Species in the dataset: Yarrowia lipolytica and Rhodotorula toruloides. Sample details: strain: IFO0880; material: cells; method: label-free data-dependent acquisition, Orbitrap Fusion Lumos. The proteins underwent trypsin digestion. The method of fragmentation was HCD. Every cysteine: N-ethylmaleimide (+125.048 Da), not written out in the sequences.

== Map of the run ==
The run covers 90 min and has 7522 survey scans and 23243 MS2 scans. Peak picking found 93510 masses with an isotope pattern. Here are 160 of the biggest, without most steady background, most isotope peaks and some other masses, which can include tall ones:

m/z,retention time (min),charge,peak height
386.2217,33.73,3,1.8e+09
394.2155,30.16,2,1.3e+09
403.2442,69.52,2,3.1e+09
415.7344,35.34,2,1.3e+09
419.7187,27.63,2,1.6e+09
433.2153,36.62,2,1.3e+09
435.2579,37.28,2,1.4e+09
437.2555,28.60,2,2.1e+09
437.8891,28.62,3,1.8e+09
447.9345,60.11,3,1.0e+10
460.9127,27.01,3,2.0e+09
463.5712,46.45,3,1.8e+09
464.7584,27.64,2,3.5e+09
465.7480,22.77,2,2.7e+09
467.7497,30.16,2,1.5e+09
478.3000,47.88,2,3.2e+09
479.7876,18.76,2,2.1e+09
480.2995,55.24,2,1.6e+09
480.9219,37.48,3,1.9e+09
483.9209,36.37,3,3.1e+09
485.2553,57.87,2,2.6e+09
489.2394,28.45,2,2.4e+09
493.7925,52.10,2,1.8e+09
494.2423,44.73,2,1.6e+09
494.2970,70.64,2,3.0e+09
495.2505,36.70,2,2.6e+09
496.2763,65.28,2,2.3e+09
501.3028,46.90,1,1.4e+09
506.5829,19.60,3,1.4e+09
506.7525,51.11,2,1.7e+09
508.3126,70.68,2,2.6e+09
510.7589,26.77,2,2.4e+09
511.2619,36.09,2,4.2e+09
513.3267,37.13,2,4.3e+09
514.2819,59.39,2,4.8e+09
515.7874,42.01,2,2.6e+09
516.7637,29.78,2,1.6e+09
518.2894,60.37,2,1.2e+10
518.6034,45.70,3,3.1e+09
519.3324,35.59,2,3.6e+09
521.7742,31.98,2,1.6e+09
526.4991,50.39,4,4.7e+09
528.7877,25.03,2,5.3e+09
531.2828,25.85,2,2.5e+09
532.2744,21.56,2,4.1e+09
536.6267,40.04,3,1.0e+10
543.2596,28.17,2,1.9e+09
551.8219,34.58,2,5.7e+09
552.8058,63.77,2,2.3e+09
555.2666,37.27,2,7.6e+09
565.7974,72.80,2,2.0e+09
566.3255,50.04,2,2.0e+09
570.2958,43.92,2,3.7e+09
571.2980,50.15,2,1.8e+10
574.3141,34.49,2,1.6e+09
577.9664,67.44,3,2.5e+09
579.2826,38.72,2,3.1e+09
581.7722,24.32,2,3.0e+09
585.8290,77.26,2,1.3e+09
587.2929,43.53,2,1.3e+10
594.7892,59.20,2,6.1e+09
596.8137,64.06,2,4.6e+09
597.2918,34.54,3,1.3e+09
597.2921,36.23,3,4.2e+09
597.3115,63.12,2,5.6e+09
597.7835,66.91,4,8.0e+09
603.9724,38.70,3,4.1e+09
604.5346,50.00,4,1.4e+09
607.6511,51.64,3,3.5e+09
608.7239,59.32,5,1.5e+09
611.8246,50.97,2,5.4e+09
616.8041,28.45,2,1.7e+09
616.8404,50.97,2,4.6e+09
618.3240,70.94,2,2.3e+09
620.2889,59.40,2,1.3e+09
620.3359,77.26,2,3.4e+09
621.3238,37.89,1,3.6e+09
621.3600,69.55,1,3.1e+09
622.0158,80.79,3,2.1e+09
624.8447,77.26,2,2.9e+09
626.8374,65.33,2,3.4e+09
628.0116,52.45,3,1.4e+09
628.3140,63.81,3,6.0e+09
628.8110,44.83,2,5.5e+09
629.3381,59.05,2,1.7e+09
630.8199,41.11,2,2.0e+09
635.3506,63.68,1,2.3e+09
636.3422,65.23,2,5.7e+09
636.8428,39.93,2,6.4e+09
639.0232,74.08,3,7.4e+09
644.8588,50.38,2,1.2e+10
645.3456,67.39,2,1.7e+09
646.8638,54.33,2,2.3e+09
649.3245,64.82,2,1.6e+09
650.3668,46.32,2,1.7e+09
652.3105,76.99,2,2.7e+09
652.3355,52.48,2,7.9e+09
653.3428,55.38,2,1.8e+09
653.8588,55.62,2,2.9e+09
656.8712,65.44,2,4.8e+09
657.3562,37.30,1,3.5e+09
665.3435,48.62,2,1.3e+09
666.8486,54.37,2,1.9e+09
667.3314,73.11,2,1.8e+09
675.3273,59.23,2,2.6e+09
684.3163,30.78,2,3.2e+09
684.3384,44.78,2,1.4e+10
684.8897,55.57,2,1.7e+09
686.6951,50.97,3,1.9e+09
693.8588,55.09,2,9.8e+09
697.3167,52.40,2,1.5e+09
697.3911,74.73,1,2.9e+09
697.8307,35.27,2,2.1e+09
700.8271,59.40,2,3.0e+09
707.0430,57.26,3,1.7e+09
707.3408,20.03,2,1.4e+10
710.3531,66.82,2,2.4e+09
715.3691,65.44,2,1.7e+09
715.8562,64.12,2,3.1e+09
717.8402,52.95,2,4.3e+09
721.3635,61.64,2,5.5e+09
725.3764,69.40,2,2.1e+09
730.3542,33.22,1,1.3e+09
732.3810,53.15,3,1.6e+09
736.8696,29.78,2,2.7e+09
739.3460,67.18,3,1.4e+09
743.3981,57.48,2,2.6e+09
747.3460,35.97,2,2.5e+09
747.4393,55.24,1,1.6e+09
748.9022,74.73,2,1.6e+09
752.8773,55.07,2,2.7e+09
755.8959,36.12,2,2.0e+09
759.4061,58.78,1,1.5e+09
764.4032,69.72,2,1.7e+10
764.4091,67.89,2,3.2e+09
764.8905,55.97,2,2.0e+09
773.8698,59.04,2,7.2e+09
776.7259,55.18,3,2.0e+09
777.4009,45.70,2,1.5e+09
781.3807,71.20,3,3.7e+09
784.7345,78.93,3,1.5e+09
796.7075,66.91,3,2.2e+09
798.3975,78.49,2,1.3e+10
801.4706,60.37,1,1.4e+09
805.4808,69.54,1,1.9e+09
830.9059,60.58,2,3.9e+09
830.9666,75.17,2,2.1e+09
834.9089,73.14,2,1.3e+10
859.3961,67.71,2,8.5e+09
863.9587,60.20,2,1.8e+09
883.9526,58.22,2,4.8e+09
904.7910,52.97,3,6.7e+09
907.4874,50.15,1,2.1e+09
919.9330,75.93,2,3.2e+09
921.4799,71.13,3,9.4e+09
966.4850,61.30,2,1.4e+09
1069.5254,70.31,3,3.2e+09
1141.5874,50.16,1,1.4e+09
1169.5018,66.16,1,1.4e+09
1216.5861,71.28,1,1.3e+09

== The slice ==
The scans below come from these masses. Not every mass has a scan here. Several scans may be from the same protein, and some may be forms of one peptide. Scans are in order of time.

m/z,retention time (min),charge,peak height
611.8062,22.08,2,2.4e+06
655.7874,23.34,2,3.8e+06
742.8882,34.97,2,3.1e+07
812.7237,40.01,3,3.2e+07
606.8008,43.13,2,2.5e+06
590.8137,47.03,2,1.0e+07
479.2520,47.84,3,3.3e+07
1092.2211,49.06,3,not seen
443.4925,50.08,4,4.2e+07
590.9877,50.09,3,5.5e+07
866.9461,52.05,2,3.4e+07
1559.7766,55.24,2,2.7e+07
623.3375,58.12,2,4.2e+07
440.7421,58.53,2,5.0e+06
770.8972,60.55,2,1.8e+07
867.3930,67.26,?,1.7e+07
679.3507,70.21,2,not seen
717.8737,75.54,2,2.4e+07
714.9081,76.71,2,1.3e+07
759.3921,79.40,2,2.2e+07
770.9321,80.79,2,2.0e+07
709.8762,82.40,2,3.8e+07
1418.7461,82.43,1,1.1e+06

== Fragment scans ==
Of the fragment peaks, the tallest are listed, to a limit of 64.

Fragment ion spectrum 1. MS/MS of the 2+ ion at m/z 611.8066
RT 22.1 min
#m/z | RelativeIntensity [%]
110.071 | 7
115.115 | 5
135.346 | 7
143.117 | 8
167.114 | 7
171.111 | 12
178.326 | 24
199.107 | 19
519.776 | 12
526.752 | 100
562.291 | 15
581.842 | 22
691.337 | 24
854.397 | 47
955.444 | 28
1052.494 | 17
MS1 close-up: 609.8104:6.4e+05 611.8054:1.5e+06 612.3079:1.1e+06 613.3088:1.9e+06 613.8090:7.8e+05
Match: VAPTYESAQTR
Conf.: 99%
Peak labels: 526.752 (y9++) | 854.397 (y7+) | 955.444 (y8+) | 691.337 (y6+) | 199.107 (int. PT) | 1052.494 (y9+) | 562.291 (y5+) | 171.111 (b2+) | 143.117 (a2+)

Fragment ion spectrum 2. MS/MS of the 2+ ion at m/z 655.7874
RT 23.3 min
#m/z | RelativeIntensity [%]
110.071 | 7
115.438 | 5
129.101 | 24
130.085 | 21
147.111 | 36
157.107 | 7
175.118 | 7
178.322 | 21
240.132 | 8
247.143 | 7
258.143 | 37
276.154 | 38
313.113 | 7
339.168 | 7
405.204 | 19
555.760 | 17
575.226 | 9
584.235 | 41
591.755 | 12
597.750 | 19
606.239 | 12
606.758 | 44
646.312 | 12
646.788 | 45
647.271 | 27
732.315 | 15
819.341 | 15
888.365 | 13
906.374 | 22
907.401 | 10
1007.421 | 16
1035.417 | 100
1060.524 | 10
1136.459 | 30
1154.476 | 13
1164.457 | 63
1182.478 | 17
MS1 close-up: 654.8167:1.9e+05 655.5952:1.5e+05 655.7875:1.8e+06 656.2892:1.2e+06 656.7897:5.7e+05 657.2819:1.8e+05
Match: RWEEMSSEEK
Conf.: 99%
Peak labels: 1035.417 (b8+) | 1164.457 (b9+) | 646.788 (precursor-H2O++) | 276.154 (y2+) | 258.143 (y2-H2O+) | 147.111 (y1+) | 1136.459 (y9-H2O+) | 647.271 (precursor-NH3++) | 129.101 (y1-H2O+) | 906.374 (b7+) | 130.085 (y1-NH3+) | 1007.421 (a8+) | 819.341 (b6+) | 732.315 (b5+) | 888.365 (b7-H2O+)

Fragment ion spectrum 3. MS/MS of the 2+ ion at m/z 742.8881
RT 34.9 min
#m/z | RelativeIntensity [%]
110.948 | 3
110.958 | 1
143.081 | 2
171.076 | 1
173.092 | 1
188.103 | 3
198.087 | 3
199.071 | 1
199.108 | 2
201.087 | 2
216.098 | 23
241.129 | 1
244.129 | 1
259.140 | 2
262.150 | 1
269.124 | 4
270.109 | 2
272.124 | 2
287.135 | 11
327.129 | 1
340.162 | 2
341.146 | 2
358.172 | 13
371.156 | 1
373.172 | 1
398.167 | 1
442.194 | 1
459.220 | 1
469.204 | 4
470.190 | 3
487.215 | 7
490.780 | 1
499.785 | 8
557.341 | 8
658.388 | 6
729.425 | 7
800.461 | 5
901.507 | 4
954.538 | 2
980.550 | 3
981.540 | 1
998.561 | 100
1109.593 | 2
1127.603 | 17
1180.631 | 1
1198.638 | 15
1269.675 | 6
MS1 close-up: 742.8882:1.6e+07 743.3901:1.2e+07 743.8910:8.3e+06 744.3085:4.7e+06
Match: NTAAEPTAATPVVSR
Conf.: 99%
Peak labels: 998.561 (y10+) | 216.098 (b2+) | 1127.603 (y11+) | 1198.638 (y12+) | 358.172 (b4+) | 287.135 (b3+) | 499.785 (y10++) | 557.341 (y5+) | 729.425 (y7+) | 487.215 (b5+) | 1269.675 (y13+) | 658.388 (y6+) | 800.461 (y8+) | 269.124 (b3-H2O+) | 469.204 (b5-H2O+) | 901.507 (y9+) | 198.087 (b2-H2O+) | 188.103 (a2+) | 470.190 (b5-NH3+) | 980.550 (y10-H2O+) | 143.081 (int. AA) | 1109.593 (y11-H2O+) | 272.124 (int. AAE) | 340.162 (b4-H2O+) | 259.140 (a3+) | 341.146 (b4-NH3+) | 270.109 (b3-NH3+) | 201.087 (int. AE) | 199.108 (int. PT) | 199.071 (b2-NH3+) | 459.220 (a5+) | 244.129 (int. TAA) | 490.780 (y10-H2O++) | 1180.631 (y12-H2O+) | 262.150 (y2+) | 173.092 (int. TA) | 981.540 (y10-NH3+) | 373.172 (int. TAAE)

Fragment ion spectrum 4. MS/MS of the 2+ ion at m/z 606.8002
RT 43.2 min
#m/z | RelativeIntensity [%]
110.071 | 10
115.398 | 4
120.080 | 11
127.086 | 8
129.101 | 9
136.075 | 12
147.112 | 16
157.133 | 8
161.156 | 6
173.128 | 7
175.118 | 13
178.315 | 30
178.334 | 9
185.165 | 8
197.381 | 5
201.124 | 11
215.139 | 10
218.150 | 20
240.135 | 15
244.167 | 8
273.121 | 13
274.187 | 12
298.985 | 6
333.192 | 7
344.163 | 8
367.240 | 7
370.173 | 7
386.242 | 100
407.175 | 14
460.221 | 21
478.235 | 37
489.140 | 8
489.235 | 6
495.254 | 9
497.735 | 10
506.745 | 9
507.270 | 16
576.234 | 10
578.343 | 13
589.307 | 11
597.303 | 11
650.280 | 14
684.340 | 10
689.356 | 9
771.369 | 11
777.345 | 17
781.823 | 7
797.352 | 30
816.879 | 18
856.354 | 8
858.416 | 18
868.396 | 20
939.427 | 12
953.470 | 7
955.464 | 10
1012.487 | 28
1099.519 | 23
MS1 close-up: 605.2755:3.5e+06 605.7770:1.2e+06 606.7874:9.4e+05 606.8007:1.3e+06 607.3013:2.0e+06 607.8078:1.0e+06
Match: LSGPSSSATMFK
Conf.: 99%
Peak labels: 478.235 (y9++) | 1012.487 (y10+) | 1099.519 (y11+) | 858.416 (y8+) | 147.112 (y1+) | 240.135 (b3-H2O+) | 120.080 (F immonium) | 201.124 (b2+) | 771.369 (y7+) | 597.303 (y5+) | 497.735 (y10-H2O++) | 955.464 (y9+) | 684.340 (y6+) | 506.745 (y10++) | 173.128 (a2+)

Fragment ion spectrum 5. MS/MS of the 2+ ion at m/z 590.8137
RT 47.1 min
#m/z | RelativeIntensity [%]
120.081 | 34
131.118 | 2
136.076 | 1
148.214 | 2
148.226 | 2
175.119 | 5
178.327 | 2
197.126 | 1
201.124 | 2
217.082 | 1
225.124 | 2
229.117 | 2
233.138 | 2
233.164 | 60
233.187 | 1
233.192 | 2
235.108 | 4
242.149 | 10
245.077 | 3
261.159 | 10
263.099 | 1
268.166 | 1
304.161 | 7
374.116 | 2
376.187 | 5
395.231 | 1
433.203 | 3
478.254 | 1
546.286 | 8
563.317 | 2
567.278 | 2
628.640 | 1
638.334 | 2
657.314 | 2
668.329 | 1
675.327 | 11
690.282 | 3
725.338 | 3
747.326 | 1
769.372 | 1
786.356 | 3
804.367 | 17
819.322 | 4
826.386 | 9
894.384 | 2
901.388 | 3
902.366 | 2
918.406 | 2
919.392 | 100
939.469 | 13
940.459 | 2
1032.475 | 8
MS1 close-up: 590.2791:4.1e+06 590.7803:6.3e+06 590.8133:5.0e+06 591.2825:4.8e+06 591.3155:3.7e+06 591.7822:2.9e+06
Match: IQITGTGDFTK
Conf.: 90%
Peak labels: 120.081 (F immonium) | 939.469 (y9+) | 242.149 (b2+) | 826.386 (y8+) | 725.338 (y7+) | 225.124 (b2-NH3+) | 567.278 (y5+) | 395.231 (y3+) | 668.329 (y6+) | 769.372 (b8-NH3+)

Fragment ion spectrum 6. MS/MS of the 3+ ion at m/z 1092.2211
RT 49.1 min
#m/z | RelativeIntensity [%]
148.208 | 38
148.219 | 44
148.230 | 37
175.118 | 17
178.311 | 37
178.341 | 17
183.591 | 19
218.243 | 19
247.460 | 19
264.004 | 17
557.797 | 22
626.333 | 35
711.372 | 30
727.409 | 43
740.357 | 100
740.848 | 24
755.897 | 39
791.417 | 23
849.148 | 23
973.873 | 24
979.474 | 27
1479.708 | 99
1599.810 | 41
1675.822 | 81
Match: RSSVSPLPATATTSTAAPVPSTSQSSQLSQSSR
Conf.: 60%
Peak labels: 740.357 (y14++) | 1479.708 (y14+) | 1675.822 (y16+) | 727.409 (b7+) | 1599.810 (b17+) | 755.897 (b16-H2O++) | 626.333 (b13-H2O++) | 979.474 (y9+) | 791.417 (b17-H2O++) | 175.118 (y1+)

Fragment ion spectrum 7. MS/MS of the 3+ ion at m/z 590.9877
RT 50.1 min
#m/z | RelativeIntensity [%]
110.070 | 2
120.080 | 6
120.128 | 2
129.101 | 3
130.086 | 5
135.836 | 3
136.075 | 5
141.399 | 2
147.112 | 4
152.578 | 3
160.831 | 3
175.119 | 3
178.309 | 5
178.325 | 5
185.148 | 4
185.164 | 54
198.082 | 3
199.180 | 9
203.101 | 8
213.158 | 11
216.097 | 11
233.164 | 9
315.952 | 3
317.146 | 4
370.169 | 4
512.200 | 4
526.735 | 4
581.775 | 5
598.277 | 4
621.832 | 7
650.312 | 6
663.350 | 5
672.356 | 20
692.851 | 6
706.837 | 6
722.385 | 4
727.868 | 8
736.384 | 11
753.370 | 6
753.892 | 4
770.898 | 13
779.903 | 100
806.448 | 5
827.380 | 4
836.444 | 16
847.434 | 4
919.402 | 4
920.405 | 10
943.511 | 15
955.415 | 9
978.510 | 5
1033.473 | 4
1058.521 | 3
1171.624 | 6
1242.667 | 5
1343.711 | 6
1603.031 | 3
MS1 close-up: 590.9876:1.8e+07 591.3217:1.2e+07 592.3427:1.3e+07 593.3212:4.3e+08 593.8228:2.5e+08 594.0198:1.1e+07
Match: VISQTALDHFRENLK
Conf.: 99%
Peak labels: 779.903 (y13++) | 185.164 (a2+) | 672.356 (y11++) | 836.444 (y14++) | 943.511 (y7+) | 770.898 (y13-H2O++) | 736.384 (y12++) | 216.097 (int. SQ) | 213.158 (b2+) | 727.868 (y12-NH3++) | 621.832 (y10++) | 1343.711 (y11+) | 120.080 (F immonium) | 1171.624 (y9+) | 806.448 (y6+) | 663.350 (y11-H2O++) | 1242.667 (y10+) | 130.086 (y1-NH3+) | 147.112 (y1+) | 317.146 (int. SQT) | 1058.521 (y8+) | 129.101 (y1-H2O+) | 110.070 (H immonium)

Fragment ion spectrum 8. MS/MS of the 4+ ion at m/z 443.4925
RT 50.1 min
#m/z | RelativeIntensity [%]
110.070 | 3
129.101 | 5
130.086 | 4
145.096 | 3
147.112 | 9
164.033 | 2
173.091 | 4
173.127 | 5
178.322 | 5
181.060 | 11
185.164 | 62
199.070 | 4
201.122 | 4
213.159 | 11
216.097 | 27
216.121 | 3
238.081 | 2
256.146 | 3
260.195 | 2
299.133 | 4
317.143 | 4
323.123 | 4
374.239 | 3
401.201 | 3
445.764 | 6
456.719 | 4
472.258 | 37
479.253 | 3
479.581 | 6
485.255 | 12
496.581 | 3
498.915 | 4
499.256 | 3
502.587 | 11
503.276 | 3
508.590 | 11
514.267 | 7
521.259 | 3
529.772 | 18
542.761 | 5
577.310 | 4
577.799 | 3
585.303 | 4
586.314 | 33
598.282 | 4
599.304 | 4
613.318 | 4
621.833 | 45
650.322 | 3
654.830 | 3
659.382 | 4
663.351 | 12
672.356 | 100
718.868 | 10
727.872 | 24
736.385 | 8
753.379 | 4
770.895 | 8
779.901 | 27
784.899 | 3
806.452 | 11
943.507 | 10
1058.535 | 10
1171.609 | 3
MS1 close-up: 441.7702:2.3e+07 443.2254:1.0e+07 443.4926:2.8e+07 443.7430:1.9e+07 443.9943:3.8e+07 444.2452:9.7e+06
Same neutral mass as scan 7, in a different charge state and at about the same time. The peaks in common include that scan's y6+, y7+, y8+, y9+, y10++, y11++, y12++ and y13++.
Match: VISQTALDHFRENLK
Conf.: 99%
Peak labels: 672.356 (y11++) | 185.164 (a2+) | 621.833 (y10++) | 472.258 (y7++) | 586.314 (y9++) | 216.097 (int. SQ) | 779.901 (y13++) | 727.872 (y12-NH3++) | 529.772 (y8++) | 663.351 (y11-H2O++) | 213.159 (b2+) | 806.452 (y6+) | 943.507 (y7+) | 1058.535 (y8+) | 147.112 (y1+) | 770.895 (y13-H2O++) | 736.385 (y12++) | 173.127 (int. IS-CO) | 129.101 (y1-H2O+) | 613.318 (y10-NH3++) | 201.122 (int. IS) | 577.310 (y9-H2O++) | 299.133 (int. SQT-H2O) | 130.086 (y1-NH3+) | 173.091 (int. TA) | 659.382 (y5+) | 317.143 (int. SQT) | 401.201 (int. TALD) | 577.799 (y9-NH3++) | 110.070 (H immonium) | 503.276 (y4+) | 145.096 (int. TA-CO) | 521.259 (y8-NH3++) | 1171.609 (y9+) | 374.239 (y3+) | 260.195 (y2+)

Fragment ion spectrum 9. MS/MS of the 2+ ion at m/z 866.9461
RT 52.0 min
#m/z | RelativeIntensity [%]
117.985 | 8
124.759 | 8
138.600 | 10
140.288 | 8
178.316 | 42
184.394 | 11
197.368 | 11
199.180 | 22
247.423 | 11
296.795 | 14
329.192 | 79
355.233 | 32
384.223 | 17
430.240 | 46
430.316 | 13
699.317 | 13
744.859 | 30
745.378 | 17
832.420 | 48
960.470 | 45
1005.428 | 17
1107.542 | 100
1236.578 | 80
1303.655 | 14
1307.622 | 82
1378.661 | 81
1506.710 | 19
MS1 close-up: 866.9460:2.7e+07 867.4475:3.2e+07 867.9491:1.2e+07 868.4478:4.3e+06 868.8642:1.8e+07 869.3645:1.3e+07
Match: ILQAAEFQSSEVTPGR
Conf.: 99%
Peak labels: 1107.542 (y10+) | 1307.622 (y12+) | 1378.661 (y13+) | 1236.578 (y11+) | 329.192 (y3+) | 832.420 (y8+) | 430.240 (y4+) | 960.470 (y9+) | 355.233 (b3+) | 744.859 (y14-H2O++) | 199.180 (a2+) | 1506.710 (y14+) | 745.378 (y7+) | 384.223 (int. LQAA) | 1303.655 (b12+)

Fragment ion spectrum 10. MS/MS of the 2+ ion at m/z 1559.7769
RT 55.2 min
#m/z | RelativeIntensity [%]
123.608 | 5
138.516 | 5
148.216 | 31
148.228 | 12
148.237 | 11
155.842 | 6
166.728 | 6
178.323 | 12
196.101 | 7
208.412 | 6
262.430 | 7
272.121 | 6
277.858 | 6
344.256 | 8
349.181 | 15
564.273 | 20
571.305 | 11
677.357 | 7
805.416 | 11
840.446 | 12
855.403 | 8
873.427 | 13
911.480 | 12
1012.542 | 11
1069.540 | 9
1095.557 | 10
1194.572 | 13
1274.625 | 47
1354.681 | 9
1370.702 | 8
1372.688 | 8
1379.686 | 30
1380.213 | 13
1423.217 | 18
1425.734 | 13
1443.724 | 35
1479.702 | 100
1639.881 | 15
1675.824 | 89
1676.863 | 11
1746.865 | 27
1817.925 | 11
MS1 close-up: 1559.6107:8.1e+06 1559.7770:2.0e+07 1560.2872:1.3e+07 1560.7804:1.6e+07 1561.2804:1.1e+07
Match: SSVSPLPATATTSTAAPVPSTSQSSQLSQSSR
Conf.: 90%
Peak labels: 1479.702 (y14+) | 1675.824 (y16+) | 1274.625 (y26++) | 1443.724 (b16+) | 1379.686 (y28++) | 1746.865 (y17+) | 564.273 (y5+) | 1423.217 (y29++) | 349.181 (y3+) | 1639.881 (b18+) | 1425.734 (b16-H2O+) | 1194.572 (y11+) | 840.446 (b9+) | 911.480 (b10+) | 805.416 (y7+) | 1012.542 (b11+) | 1817.925 (y18+) | 571.305 (b6+) | 1095.557 (b12-H2O+) | 1354.681 (b15-H2O+) | 1372.688 (b15+) | 1370.702 (y28-H2O++) | 677.357 (y6+)

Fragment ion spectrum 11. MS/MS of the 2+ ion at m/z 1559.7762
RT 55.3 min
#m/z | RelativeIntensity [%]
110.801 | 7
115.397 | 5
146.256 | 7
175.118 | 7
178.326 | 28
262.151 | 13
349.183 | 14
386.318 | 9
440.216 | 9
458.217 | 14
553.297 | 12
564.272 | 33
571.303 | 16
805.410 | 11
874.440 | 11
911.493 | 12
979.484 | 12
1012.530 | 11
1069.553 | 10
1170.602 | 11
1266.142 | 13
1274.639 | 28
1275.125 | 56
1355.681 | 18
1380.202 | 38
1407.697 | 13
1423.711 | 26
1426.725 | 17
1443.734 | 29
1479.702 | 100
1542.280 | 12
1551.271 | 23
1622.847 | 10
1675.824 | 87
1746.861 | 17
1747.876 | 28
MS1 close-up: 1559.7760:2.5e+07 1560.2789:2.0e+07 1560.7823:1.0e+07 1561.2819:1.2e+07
The same precursor as scan 10 and at about the same time. The peaks in common include that scan's b16+, y3+, y5+, y7+, y14+, y16+, y17+ and y26++.
Match: SSVSPLPATATTSTAAPVPSTSQSSQLSQSSR
Conf.: 90%
Peak labels: 1479.702 (y14+) | 1675.824 (y16+) | 564.272 (y5+) | 1443.734 (b16+) | 1274.639 (y26++) | 1747.876 (y17+ isotope) | 1551.271 (precursor-NH3++) | 1746.861 (y17+) | 571.303 (b6+) | 349.183 (y3+) | 458.217 (b5+) | 262.151 (y2+) | 553.297 (b6-H2O+) | 979.484 (y9+) | 911.493 (b10+) | 1012.530 (b11+) | 805.410 (y7+) | 874.440 (y8-H2O+) | 440.216 (b5-H2O+) | 175.118 (y1+)

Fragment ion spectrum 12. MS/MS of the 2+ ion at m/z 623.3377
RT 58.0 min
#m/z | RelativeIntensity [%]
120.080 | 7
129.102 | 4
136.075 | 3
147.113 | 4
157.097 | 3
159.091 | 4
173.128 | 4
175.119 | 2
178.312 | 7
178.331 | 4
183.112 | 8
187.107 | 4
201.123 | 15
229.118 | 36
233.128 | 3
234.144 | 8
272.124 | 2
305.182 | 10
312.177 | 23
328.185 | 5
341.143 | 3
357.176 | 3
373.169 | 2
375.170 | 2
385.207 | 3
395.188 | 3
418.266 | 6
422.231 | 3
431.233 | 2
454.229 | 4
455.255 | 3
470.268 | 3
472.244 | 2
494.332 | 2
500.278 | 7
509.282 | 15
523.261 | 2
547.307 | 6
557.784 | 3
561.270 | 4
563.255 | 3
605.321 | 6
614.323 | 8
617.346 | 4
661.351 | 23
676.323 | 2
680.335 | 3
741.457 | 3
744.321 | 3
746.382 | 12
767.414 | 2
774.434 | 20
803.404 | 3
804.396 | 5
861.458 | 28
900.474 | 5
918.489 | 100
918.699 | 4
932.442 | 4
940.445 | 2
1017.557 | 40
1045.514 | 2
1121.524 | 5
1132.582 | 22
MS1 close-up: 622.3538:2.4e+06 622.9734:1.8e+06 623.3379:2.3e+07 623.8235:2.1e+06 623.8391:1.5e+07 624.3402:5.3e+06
Match: LDVGSINELASK
Conf.: 99%
Peak labels: 918.489 (y9+) | 1017.557 (y10+) | 229.118 (b2+) | 861.458 (y8+) | 661.351 (y6+) | 1132.582 (y11+) | 774.434 (y7+) | 201.123 (a2+) | 509.282 (y10++) | 305.182 (y3+) | 234.144 (y2+) | 500.278 (y10-H2O++) | 418.266 (y4+) | 547.307 (y5+) | 900.474 (y9-H2O+) | 328.185 (b3+) | 147.113 (y1+) | 129.102 (y1-H2O+) | 454.229 (b5-H2O+) | 357.176 (int. INE) | 385.207 (b4+) | 157.097 (int. VG) | 422.231 (y8-H2O++) | 557.784 (y11-H2O++) | 472.244 (b5+) | 272.124 (int. DVG) | 431.233 (y8++)

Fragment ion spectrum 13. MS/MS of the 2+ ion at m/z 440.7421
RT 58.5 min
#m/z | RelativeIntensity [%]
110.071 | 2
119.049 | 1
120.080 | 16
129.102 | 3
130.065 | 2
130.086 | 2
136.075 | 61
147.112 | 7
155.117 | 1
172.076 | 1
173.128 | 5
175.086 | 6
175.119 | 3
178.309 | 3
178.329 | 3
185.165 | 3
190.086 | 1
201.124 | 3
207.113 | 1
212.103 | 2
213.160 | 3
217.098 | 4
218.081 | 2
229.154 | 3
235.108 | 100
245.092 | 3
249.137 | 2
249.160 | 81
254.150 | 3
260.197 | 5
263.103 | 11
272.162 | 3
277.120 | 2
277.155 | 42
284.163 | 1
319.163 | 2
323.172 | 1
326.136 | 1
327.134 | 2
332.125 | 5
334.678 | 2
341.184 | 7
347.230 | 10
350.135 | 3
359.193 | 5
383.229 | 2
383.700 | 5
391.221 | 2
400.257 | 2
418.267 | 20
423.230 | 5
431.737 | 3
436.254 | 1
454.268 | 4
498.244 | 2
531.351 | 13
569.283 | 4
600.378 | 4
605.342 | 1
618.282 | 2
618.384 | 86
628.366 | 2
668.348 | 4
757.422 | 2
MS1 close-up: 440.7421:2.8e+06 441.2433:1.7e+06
Match: DFSIASIK
Conf.: 99%
Peak labels: 235.108 (a2+) | 618.384 (y6+) | 418.267 (y4+) | 120.080 (F immonium) | 531.351 (y5+) | 263.103 (b2+) | 347.230 (y3+) | 147.112 (y1+) | 332.125 (b3-H2O+) | 260.197 (y2+) | 359.193 (int. SIAS) | 600.378 (y6-H2O+) | 254.150 (int. SIA-H2O) | 201.124 (y4-NH3++) | 431.737 (precursor-H2O++) | 350.135 (b3+) | 272.162 (int. SIA) | 245.092 (b2-H2O+) | 129.102 (y1-H2O+) | 400.257 (y4-H2O+) | 383.229 (y7++) | 130.086 (y1-NH3+)

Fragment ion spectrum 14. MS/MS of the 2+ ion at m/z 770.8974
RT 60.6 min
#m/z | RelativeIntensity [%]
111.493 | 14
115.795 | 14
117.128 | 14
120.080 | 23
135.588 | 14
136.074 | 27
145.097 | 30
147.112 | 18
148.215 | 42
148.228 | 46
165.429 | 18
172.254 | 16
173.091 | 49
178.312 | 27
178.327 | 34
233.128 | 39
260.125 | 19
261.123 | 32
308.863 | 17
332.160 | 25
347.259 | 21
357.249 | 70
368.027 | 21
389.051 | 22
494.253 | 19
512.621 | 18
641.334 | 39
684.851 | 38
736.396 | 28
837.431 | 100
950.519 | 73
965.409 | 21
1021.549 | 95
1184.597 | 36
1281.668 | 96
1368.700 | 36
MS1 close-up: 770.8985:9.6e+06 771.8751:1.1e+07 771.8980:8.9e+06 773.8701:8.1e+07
Match: TASPYALTYTDPIK
Conf.: 99%
Peak labels: 837.431 (y7+) | 1281.668 (y11+) | 1021.549 (y9+) | 950.519 (y8+) | 357.249 (y3+) | 173.091 (b2+) | 233.128 (int. PY-CO) | 641.334 (y11++) | 684.851 (y12++) | 1368.700 (y12+) | 1184.597 (y10+) | 261.123 (int. PY) | 145.097 (a2+) | 736.396 (y6+) | 136.074 (Y immonium) | 332.160 (int. PYA) | 260.125 (b3+) | 147.112 (y1+)

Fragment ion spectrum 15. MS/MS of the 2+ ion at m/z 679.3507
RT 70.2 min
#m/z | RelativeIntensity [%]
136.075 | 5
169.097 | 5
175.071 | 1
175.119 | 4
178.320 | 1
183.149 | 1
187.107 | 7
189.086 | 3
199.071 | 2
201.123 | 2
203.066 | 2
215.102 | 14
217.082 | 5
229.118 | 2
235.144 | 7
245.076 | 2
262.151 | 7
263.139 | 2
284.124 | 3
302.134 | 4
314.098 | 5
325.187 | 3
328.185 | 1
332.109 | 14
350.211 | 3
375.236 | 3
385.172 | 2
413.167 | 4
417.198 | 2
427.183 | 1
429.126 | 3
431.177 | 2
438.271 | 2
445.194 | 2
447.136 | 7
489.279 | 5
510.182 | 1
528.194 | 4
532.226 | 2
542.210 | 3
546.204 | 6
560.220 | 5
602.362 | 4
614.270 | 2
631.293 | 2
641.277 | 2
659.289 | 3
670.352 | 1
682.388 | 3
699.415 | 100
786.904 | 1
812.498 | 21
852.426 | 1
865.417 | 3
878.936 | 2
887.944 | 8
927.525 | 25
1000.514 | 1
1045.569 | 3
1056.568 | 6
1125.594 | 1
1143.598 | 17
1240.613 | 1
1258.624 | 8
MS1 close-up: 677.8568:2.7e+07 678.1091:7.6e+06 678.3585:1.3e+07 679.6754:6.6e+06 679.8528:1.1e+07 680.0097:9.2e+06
Match: no reliable match

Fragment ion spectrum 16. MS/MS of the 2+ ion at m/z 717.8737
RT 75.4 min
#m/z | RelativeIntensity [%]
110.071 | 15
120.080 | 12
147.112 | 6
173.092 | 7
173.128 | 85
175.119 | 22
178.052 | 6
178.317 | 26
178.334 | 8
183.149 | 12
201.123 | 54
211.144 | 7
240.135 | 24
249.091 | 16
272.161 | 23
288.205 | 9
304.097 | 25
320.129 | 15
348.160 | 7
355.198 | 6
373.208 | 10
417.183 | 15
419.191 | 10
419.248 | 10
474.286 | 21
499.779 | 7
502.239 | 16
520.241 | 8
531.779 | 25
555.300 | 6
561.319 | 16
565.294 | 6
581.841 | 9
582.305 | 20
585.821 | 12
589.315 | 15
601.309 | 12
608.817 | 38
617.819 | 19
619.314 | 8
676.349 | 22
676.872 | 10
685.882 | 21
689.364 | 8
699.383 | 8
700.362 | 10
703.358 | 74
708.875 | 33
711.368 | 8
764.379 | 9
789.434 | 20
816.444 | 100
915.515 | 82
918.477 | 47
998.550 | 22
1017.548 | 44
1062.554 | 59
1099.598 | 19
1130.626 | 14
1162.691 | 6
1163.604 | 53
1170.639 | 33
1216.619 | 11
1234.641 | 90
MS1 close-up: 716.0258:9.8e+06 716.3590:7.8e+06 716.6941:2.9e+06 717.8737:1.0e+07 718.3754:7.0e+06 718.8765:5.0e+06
Match: TVATM(+15.99)VINDWIR
Conf.: 99%
Peak labels: 816.444 (y6+) | 1234.641 (y10+) | 173.128 (a2+) | 915.515 (y7+) | 703.358 (y5+) | 1062.554 (y8+) | 201.123 (b2+) | 1163.604 (y9+) | 608.817 (y10-H2O++) | 708.875 (precursor-H2O++) | 1170.639 (y10-CH4SO+) | 531.779 (y8++) | 272.161 (b3+) | 175.119 (y1+) | 998.550 (y8-CH4SO+) | 474.286 (y3+) | 685.882 (precursor-CH4SO++) | 582.305 (y9++) | 1099.598 (y9-CH4SO+) | 617.819 (y10++) | 502.239 (b5-H2O+) | 249.091 (int. TM(+15.99)) | 320.129 (int. ATM(+15.99)) | 589.315 (y4+) | 585.821 (y10-CH4SO++) | 601.309 (b6-H2O+) | 1216.619 (y10-H2O+) | 373.208 (b4+) | 288.205 (y2+) | 619.314 (b6+) | 520.241 (b5+) | 348.160 (int. TM(+15.99)V) | 173.092 (int. AT) | 499.779 (y8-CH4SO++) | 355.198 (b4-H2O+)

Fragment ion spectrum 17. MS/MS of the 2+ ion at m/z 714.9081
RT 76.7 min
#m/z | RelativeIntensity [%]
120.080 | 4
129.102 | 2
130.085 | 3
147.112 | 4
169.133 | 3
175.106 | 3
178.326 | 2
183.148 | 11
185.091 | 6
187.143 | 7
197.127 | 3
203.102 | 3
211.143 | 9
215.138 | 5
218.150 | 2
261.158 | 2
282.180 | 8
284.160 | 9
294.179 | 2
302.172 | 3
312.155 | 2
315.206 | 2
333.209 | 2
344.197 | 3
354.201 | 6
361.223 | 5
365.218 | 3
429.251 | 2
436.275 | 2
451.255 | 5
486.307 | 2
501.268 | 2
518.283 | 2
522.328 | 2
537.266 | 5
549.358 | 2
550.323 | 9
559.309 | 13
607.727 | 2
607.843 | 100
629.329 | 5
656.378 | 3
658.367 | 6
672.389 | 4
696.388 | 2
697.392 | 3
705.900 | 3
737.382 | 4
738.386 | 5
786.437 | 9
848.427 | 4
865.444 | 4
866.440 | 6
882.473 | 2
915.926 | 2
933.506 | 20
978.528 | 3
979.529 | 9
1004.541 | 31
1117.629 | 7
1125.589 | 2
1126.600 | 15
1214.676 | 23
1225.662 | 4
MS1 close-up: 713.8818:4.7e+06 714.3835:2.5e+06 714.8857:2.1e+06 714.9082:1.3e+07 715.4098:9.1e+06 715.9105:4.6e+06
Match: ITPLAFNLPESVK
Conf.: 99%
Peak labels: 607.843 (y11++) | 1004.541 (y9+) | 1214.676 (y11+) | 933.506 (y8+) | 559.309 (y5+) | 183.148 (int. PL-CO) | 786.437 (y7+) | 211.143 (int. PL) | 282.180 (int. PLA) | 1117.629 (y10+) | 187.143 (a2+) | 658.367 (y12++) | 215.138 (b2+) | 672.389 (y6+) | 147.112 (y1+) | 120.080 (F immonium) | 130.085 (y1-NH3+) | 705.900 (precursor-H2O++) | 197.127 (b2-H2O+) | 656.378 (int. PLAFNL) | 315.206 (y3-H2O+) | 294.179 (b3-H2O+) | 333.209 (y3+) | 429.251 (int. PLAF) | 129.102 (y1-H2O+)
Probable co-eluting peptide: TTVFLQSLGDFAK (2+, m/z 713.88): 203.102 (b2+) | 218.150 (y2+) | 302.172 (b3+) | 365.218 (y3+) | 537.266 (y5+) | 737.382 (y7+) | 865.444 (y8+) | 978.528 (y9+) | 1125.589 (y10+)

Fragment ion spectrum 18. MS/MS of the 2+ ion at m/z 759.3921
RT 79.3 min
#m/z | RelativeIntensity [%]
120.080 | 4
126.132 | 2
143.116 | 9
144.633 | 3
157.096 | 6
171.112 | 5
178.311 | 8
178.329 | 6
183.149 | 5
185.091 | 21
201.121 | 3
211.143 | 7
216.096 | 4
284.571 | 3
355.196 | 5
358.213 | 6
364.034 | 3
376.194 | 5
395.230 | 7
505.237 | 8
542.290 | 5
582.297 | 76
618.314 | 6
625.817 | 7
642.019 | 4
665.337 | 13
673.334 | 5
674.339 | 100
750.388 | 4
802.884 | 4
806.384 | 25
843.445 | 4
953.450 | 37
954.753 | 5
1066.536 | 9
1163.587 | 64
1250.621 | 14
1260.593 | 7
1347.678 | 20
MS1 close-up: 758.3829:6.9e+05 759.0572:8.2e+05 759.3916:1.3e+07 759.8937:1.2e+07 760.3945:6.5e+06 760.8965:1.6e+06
Match: GLPSPLFMGIENSR
Conf.: 99%
Peak labels: 674.339 (y12++) | 582.297 (y10++) | 1163.587 (y10+) | 953.450 (y8+) | 806.384 (y7+) | 185.091 (int. PS) | 1347.678 (y12+) | 1250.621 (y11+) | 665.337 (y12-H2O++) | 1066.536 (y9+) | 143.116 (a2+) | 505.237 (y4+) | 211.143 (int. LP) | 395.230 (int. LPSP) | 625.817 (y11++) | 358.213 (int. PLF) | 157.096 (int. PS-CO) | 618.314 (y5+) | 376.194 (y3+) | 183.149 (int. LP-CO) | 673.334 (int. PSPLFM) | 355.196 (b4+) | 171.112 (b2+) | 750.388 (precursor-H2O++) | 120.080 (F immonium) | 843.445 (b8+)

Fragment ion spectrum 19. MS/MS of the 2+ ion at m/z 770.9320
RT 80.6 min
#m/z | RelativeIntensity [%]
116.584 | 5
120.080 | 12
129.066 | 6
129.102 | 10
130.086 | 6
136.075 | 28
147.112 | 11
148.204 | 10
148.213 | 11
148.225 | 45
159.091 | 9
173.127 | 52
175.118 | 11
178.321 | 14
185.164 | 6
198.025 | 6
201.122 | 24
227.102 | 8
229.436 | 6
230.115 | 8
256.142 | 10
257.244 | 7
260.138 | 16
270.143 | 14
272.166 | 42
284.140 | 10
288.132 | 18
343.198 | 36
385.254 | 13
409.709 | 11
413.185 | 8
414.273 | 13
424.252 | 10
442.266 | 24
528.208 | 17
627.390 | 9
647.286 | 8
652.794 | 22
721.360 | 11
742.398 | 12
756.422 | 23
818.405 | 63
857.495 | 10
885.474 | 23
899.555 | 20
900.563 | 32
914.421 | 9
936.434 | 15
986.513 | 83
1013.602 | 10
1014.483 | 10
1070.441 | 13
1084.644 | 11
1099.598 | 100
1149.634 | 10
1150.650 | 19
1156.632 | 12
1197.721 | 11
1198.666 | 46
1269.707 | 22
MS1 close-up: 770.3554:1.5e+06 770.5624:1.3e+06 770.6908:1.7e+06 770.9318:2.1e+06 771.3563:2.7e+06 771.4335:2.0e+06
Match: TGLAVLTEEELLPR
Conf.: 99%
Peak labels: 1099.598 (y9+) | 986.513 (y8+) | 1198.666 (y10+) | 272.166 (b3+) | 343.198 (b4+) | 442.266 (b5+) | 885.474 (y7+) | 756.422 (y6+) | 1269.707 (b12+) | 414.273 (a5+) | 385.254 (y3+) | 1156.632 (b11+) | 175.118 (y1+) | 424.252 (b5-H2O+) | 627.390 (y5+)

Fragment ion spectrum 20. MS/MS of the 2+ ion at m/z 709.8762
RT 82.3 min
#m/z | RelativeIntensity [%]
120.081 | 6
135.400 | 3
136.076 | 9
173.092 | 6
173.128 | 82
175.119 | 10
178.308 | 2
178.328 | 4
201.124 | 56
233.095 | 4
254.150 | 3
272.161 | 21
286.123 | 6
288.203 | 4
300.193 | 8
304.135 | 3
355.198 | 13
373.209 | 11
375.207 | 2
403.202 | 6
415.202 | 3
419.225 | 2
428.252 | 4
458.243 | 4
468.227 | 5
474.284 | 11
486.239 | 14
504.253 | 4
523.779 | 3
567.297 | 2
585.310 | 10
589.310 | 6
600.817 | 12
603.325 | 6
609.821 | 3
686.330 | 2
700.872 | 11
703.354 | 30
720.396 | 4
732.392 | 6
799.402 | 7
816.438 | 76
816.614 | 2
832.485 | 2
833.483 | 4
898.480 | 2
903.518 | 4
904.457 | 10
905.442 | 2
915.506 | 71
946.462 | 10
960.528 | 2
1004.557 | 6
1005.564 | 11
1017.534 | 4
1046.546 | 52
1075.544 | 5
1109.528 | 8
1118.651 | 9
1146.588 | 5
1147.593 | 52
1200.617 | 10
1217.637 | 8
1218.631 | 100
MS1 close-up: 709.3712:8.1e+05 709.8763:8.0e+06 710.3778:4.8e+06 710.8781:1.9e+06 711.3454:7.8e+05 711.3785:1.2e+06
Against scan 16, this peptide measures about 15.99 Da lighter. Recurring here: scan 16's b4+, y1+, y2+, y3+, y4+, y5+, y6+ and y7+. Moved by the same mass, divided by the ion's charge: scan 16's b5+ to 504.253, b6+ to 603.325, y8+ to 1046.546, y8++ to 523.779, y9+ to 1147.593.
Match: TVATMVINDWIR
Conf.: 99%
Peak labels: 1218.631 (y10+) | 173.128 (a2+) | 816.438 (y6+) | 915.506 (y7+) | 201.124 (b2+) | 1046.546 (y8+) | 1147.593 (y9+) | 703.354 (y5+) | 272.161 (b3+) | 486.239 (b5-H2O+) | 355.198 (b4-H2O+) | 600.817 (y10-H2O++) | 700.872 (precursor-H2O++) | 373.209 (b4+) | 474.284 (y3+) | 585.310 (b6-H2O+) | 1200.617 (y10-H2O+) | 175.119 (y1+) | 286.123 (int. ATM-H2O) | 589.310 (y4+) | 173.092 (int. AT) | 403.202 (int. VATM) | 603.325 (b6+) | 288.203 (y2+) | 504.253 (b5+) | 458.243 (int. MVIN) | 233.095 (int. TM) | 254.150 (b3-H2O+) | 609.821 (y10++) | 304.135 (int. ATM) | 415.202 (int. DWI) | 523.779 (y8++) | 898.480 (y7-NH3+) | 686.330 (y5-NH3+)

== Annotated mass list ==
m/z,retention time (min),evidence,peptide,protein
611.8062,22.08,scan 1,VAPTYESAQTR,Nucleolar GTP-binding protein 2 (A0A0K3CET4)
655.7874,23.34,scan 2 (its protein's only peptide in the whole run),RWEEMSSEEK,BY PROTMAP: gi|342319490|gb|EGU11438.1| Serine/arginine repetitive matrix protein 1 [Rhodotorula glutinis ATCC 204091] (A0A0K3CP24) (rests on one peptide)
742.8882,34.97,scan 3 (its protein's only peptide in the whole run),NTAAEPTAATPVVSR,RNAse P Rpr2/Rpp21/SNM1 subunit domain-domain containing protein (A0A2T0AE30) (rests on one peptide)
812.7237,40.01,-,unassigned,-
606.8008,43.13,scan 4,LSGPSSSATMFK,Nucleolar GTP-binding protein 2 (A0A0K3CET4)
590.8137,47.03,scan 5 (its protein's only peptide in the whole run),IQITGTGDFTK,Carbohydrate-binding module family 13 protein (A0A0K3CJL6) (rests on one peptide)
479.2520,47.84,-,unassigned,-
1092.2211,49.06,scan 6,RSSVSPLPATATTSTAAPVPSTSQSSQLSQSSR (uncertain),"Proteophosphoglycan ppg4 (A0A2T0A9L4), if the peptide is right"
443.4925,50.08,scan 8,VISQTALDHFRENLK,Nucleolar GTP-binding protein 2 (A0A0K3CET4)
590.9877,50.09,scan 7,VISQTALDHFRENLK,Nucleolar GTP-binding protein 2 (A0A0K3CET4)
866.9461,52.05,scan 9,ILQAAEFQSSEVTPGR,Nucleolar GTP-binding protein 2 (A0A0K3CET4)
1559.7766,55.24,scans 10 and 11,SSVSPLPATATTSTAAPVPSTSQSSQLSQSSR,Proteophosphoglycan ppg4 (A0A2T0A9L4)
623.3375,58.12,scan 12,LDVGSINELASK,Nucleolar GTP-binding protein 2 (A0A0K3CET4)
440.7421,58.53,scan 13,DFSIASIK,Pyridoxal phosphate-dependent transferase (A0A0K3C9S5)
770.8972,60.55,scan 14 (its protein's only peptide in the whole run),TASPYALTYTDPIK,NAD-dependent epimerase/dehydratase domain-containing protein (A0A2T0AFX1) (rests on one peptide)
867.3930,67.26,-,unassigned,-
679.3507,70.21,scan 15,unassigned,-
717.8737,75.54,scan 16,TVATM(+15.99)VINDWIR,Nucleolar GTP-binding protein 2 (A0A0K3CET4)
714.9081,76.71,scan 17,ITPLAFNLPESVK,Nucleolar GTP-binding protein 2 (A0A0K3CET4)
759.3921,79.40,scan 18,GLPSPLFMGIENSR,Pyridoxal phosphate-dependent transferase (A0A0K3C9S5)
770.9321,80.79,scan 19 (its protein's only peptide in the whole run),TGLAVLTEEELLPR,Guanine nucleotide-binding protein-like 1 (A0A2T0AB45) (rests on one peptide)
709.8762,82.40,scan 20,TVATMVINDWIR,Nucleolar GTP-binding protein 2 (A0A0K3CET4)
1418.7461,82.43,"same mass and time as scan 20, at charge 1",TVATMVINDWIR,Nucleolar GTP-binding protein 2 (A0A0K3CET4)

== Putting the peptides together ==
- Scans 1, 4, 7, 8, 9, 12, 16, 17 and 20: 7 peptides of Nucleolar GTP-binding protein 2 (FGENESH: predicted gene_5.436, A0A0K3CET4). These scans cover residues 175-190, 203-217, 271-282, 581-592, 620-631, 1174-1186 and 1244-1254 of its 1427 residues.
- Scans 13 and 18: 2 peptides of Pyridoxal phosphate-dependent transferase (FGENESH: predicted gene_4.151, A0A0K3C9S5). These scans cover residues 177-184 and 395-408 of its 563 residues.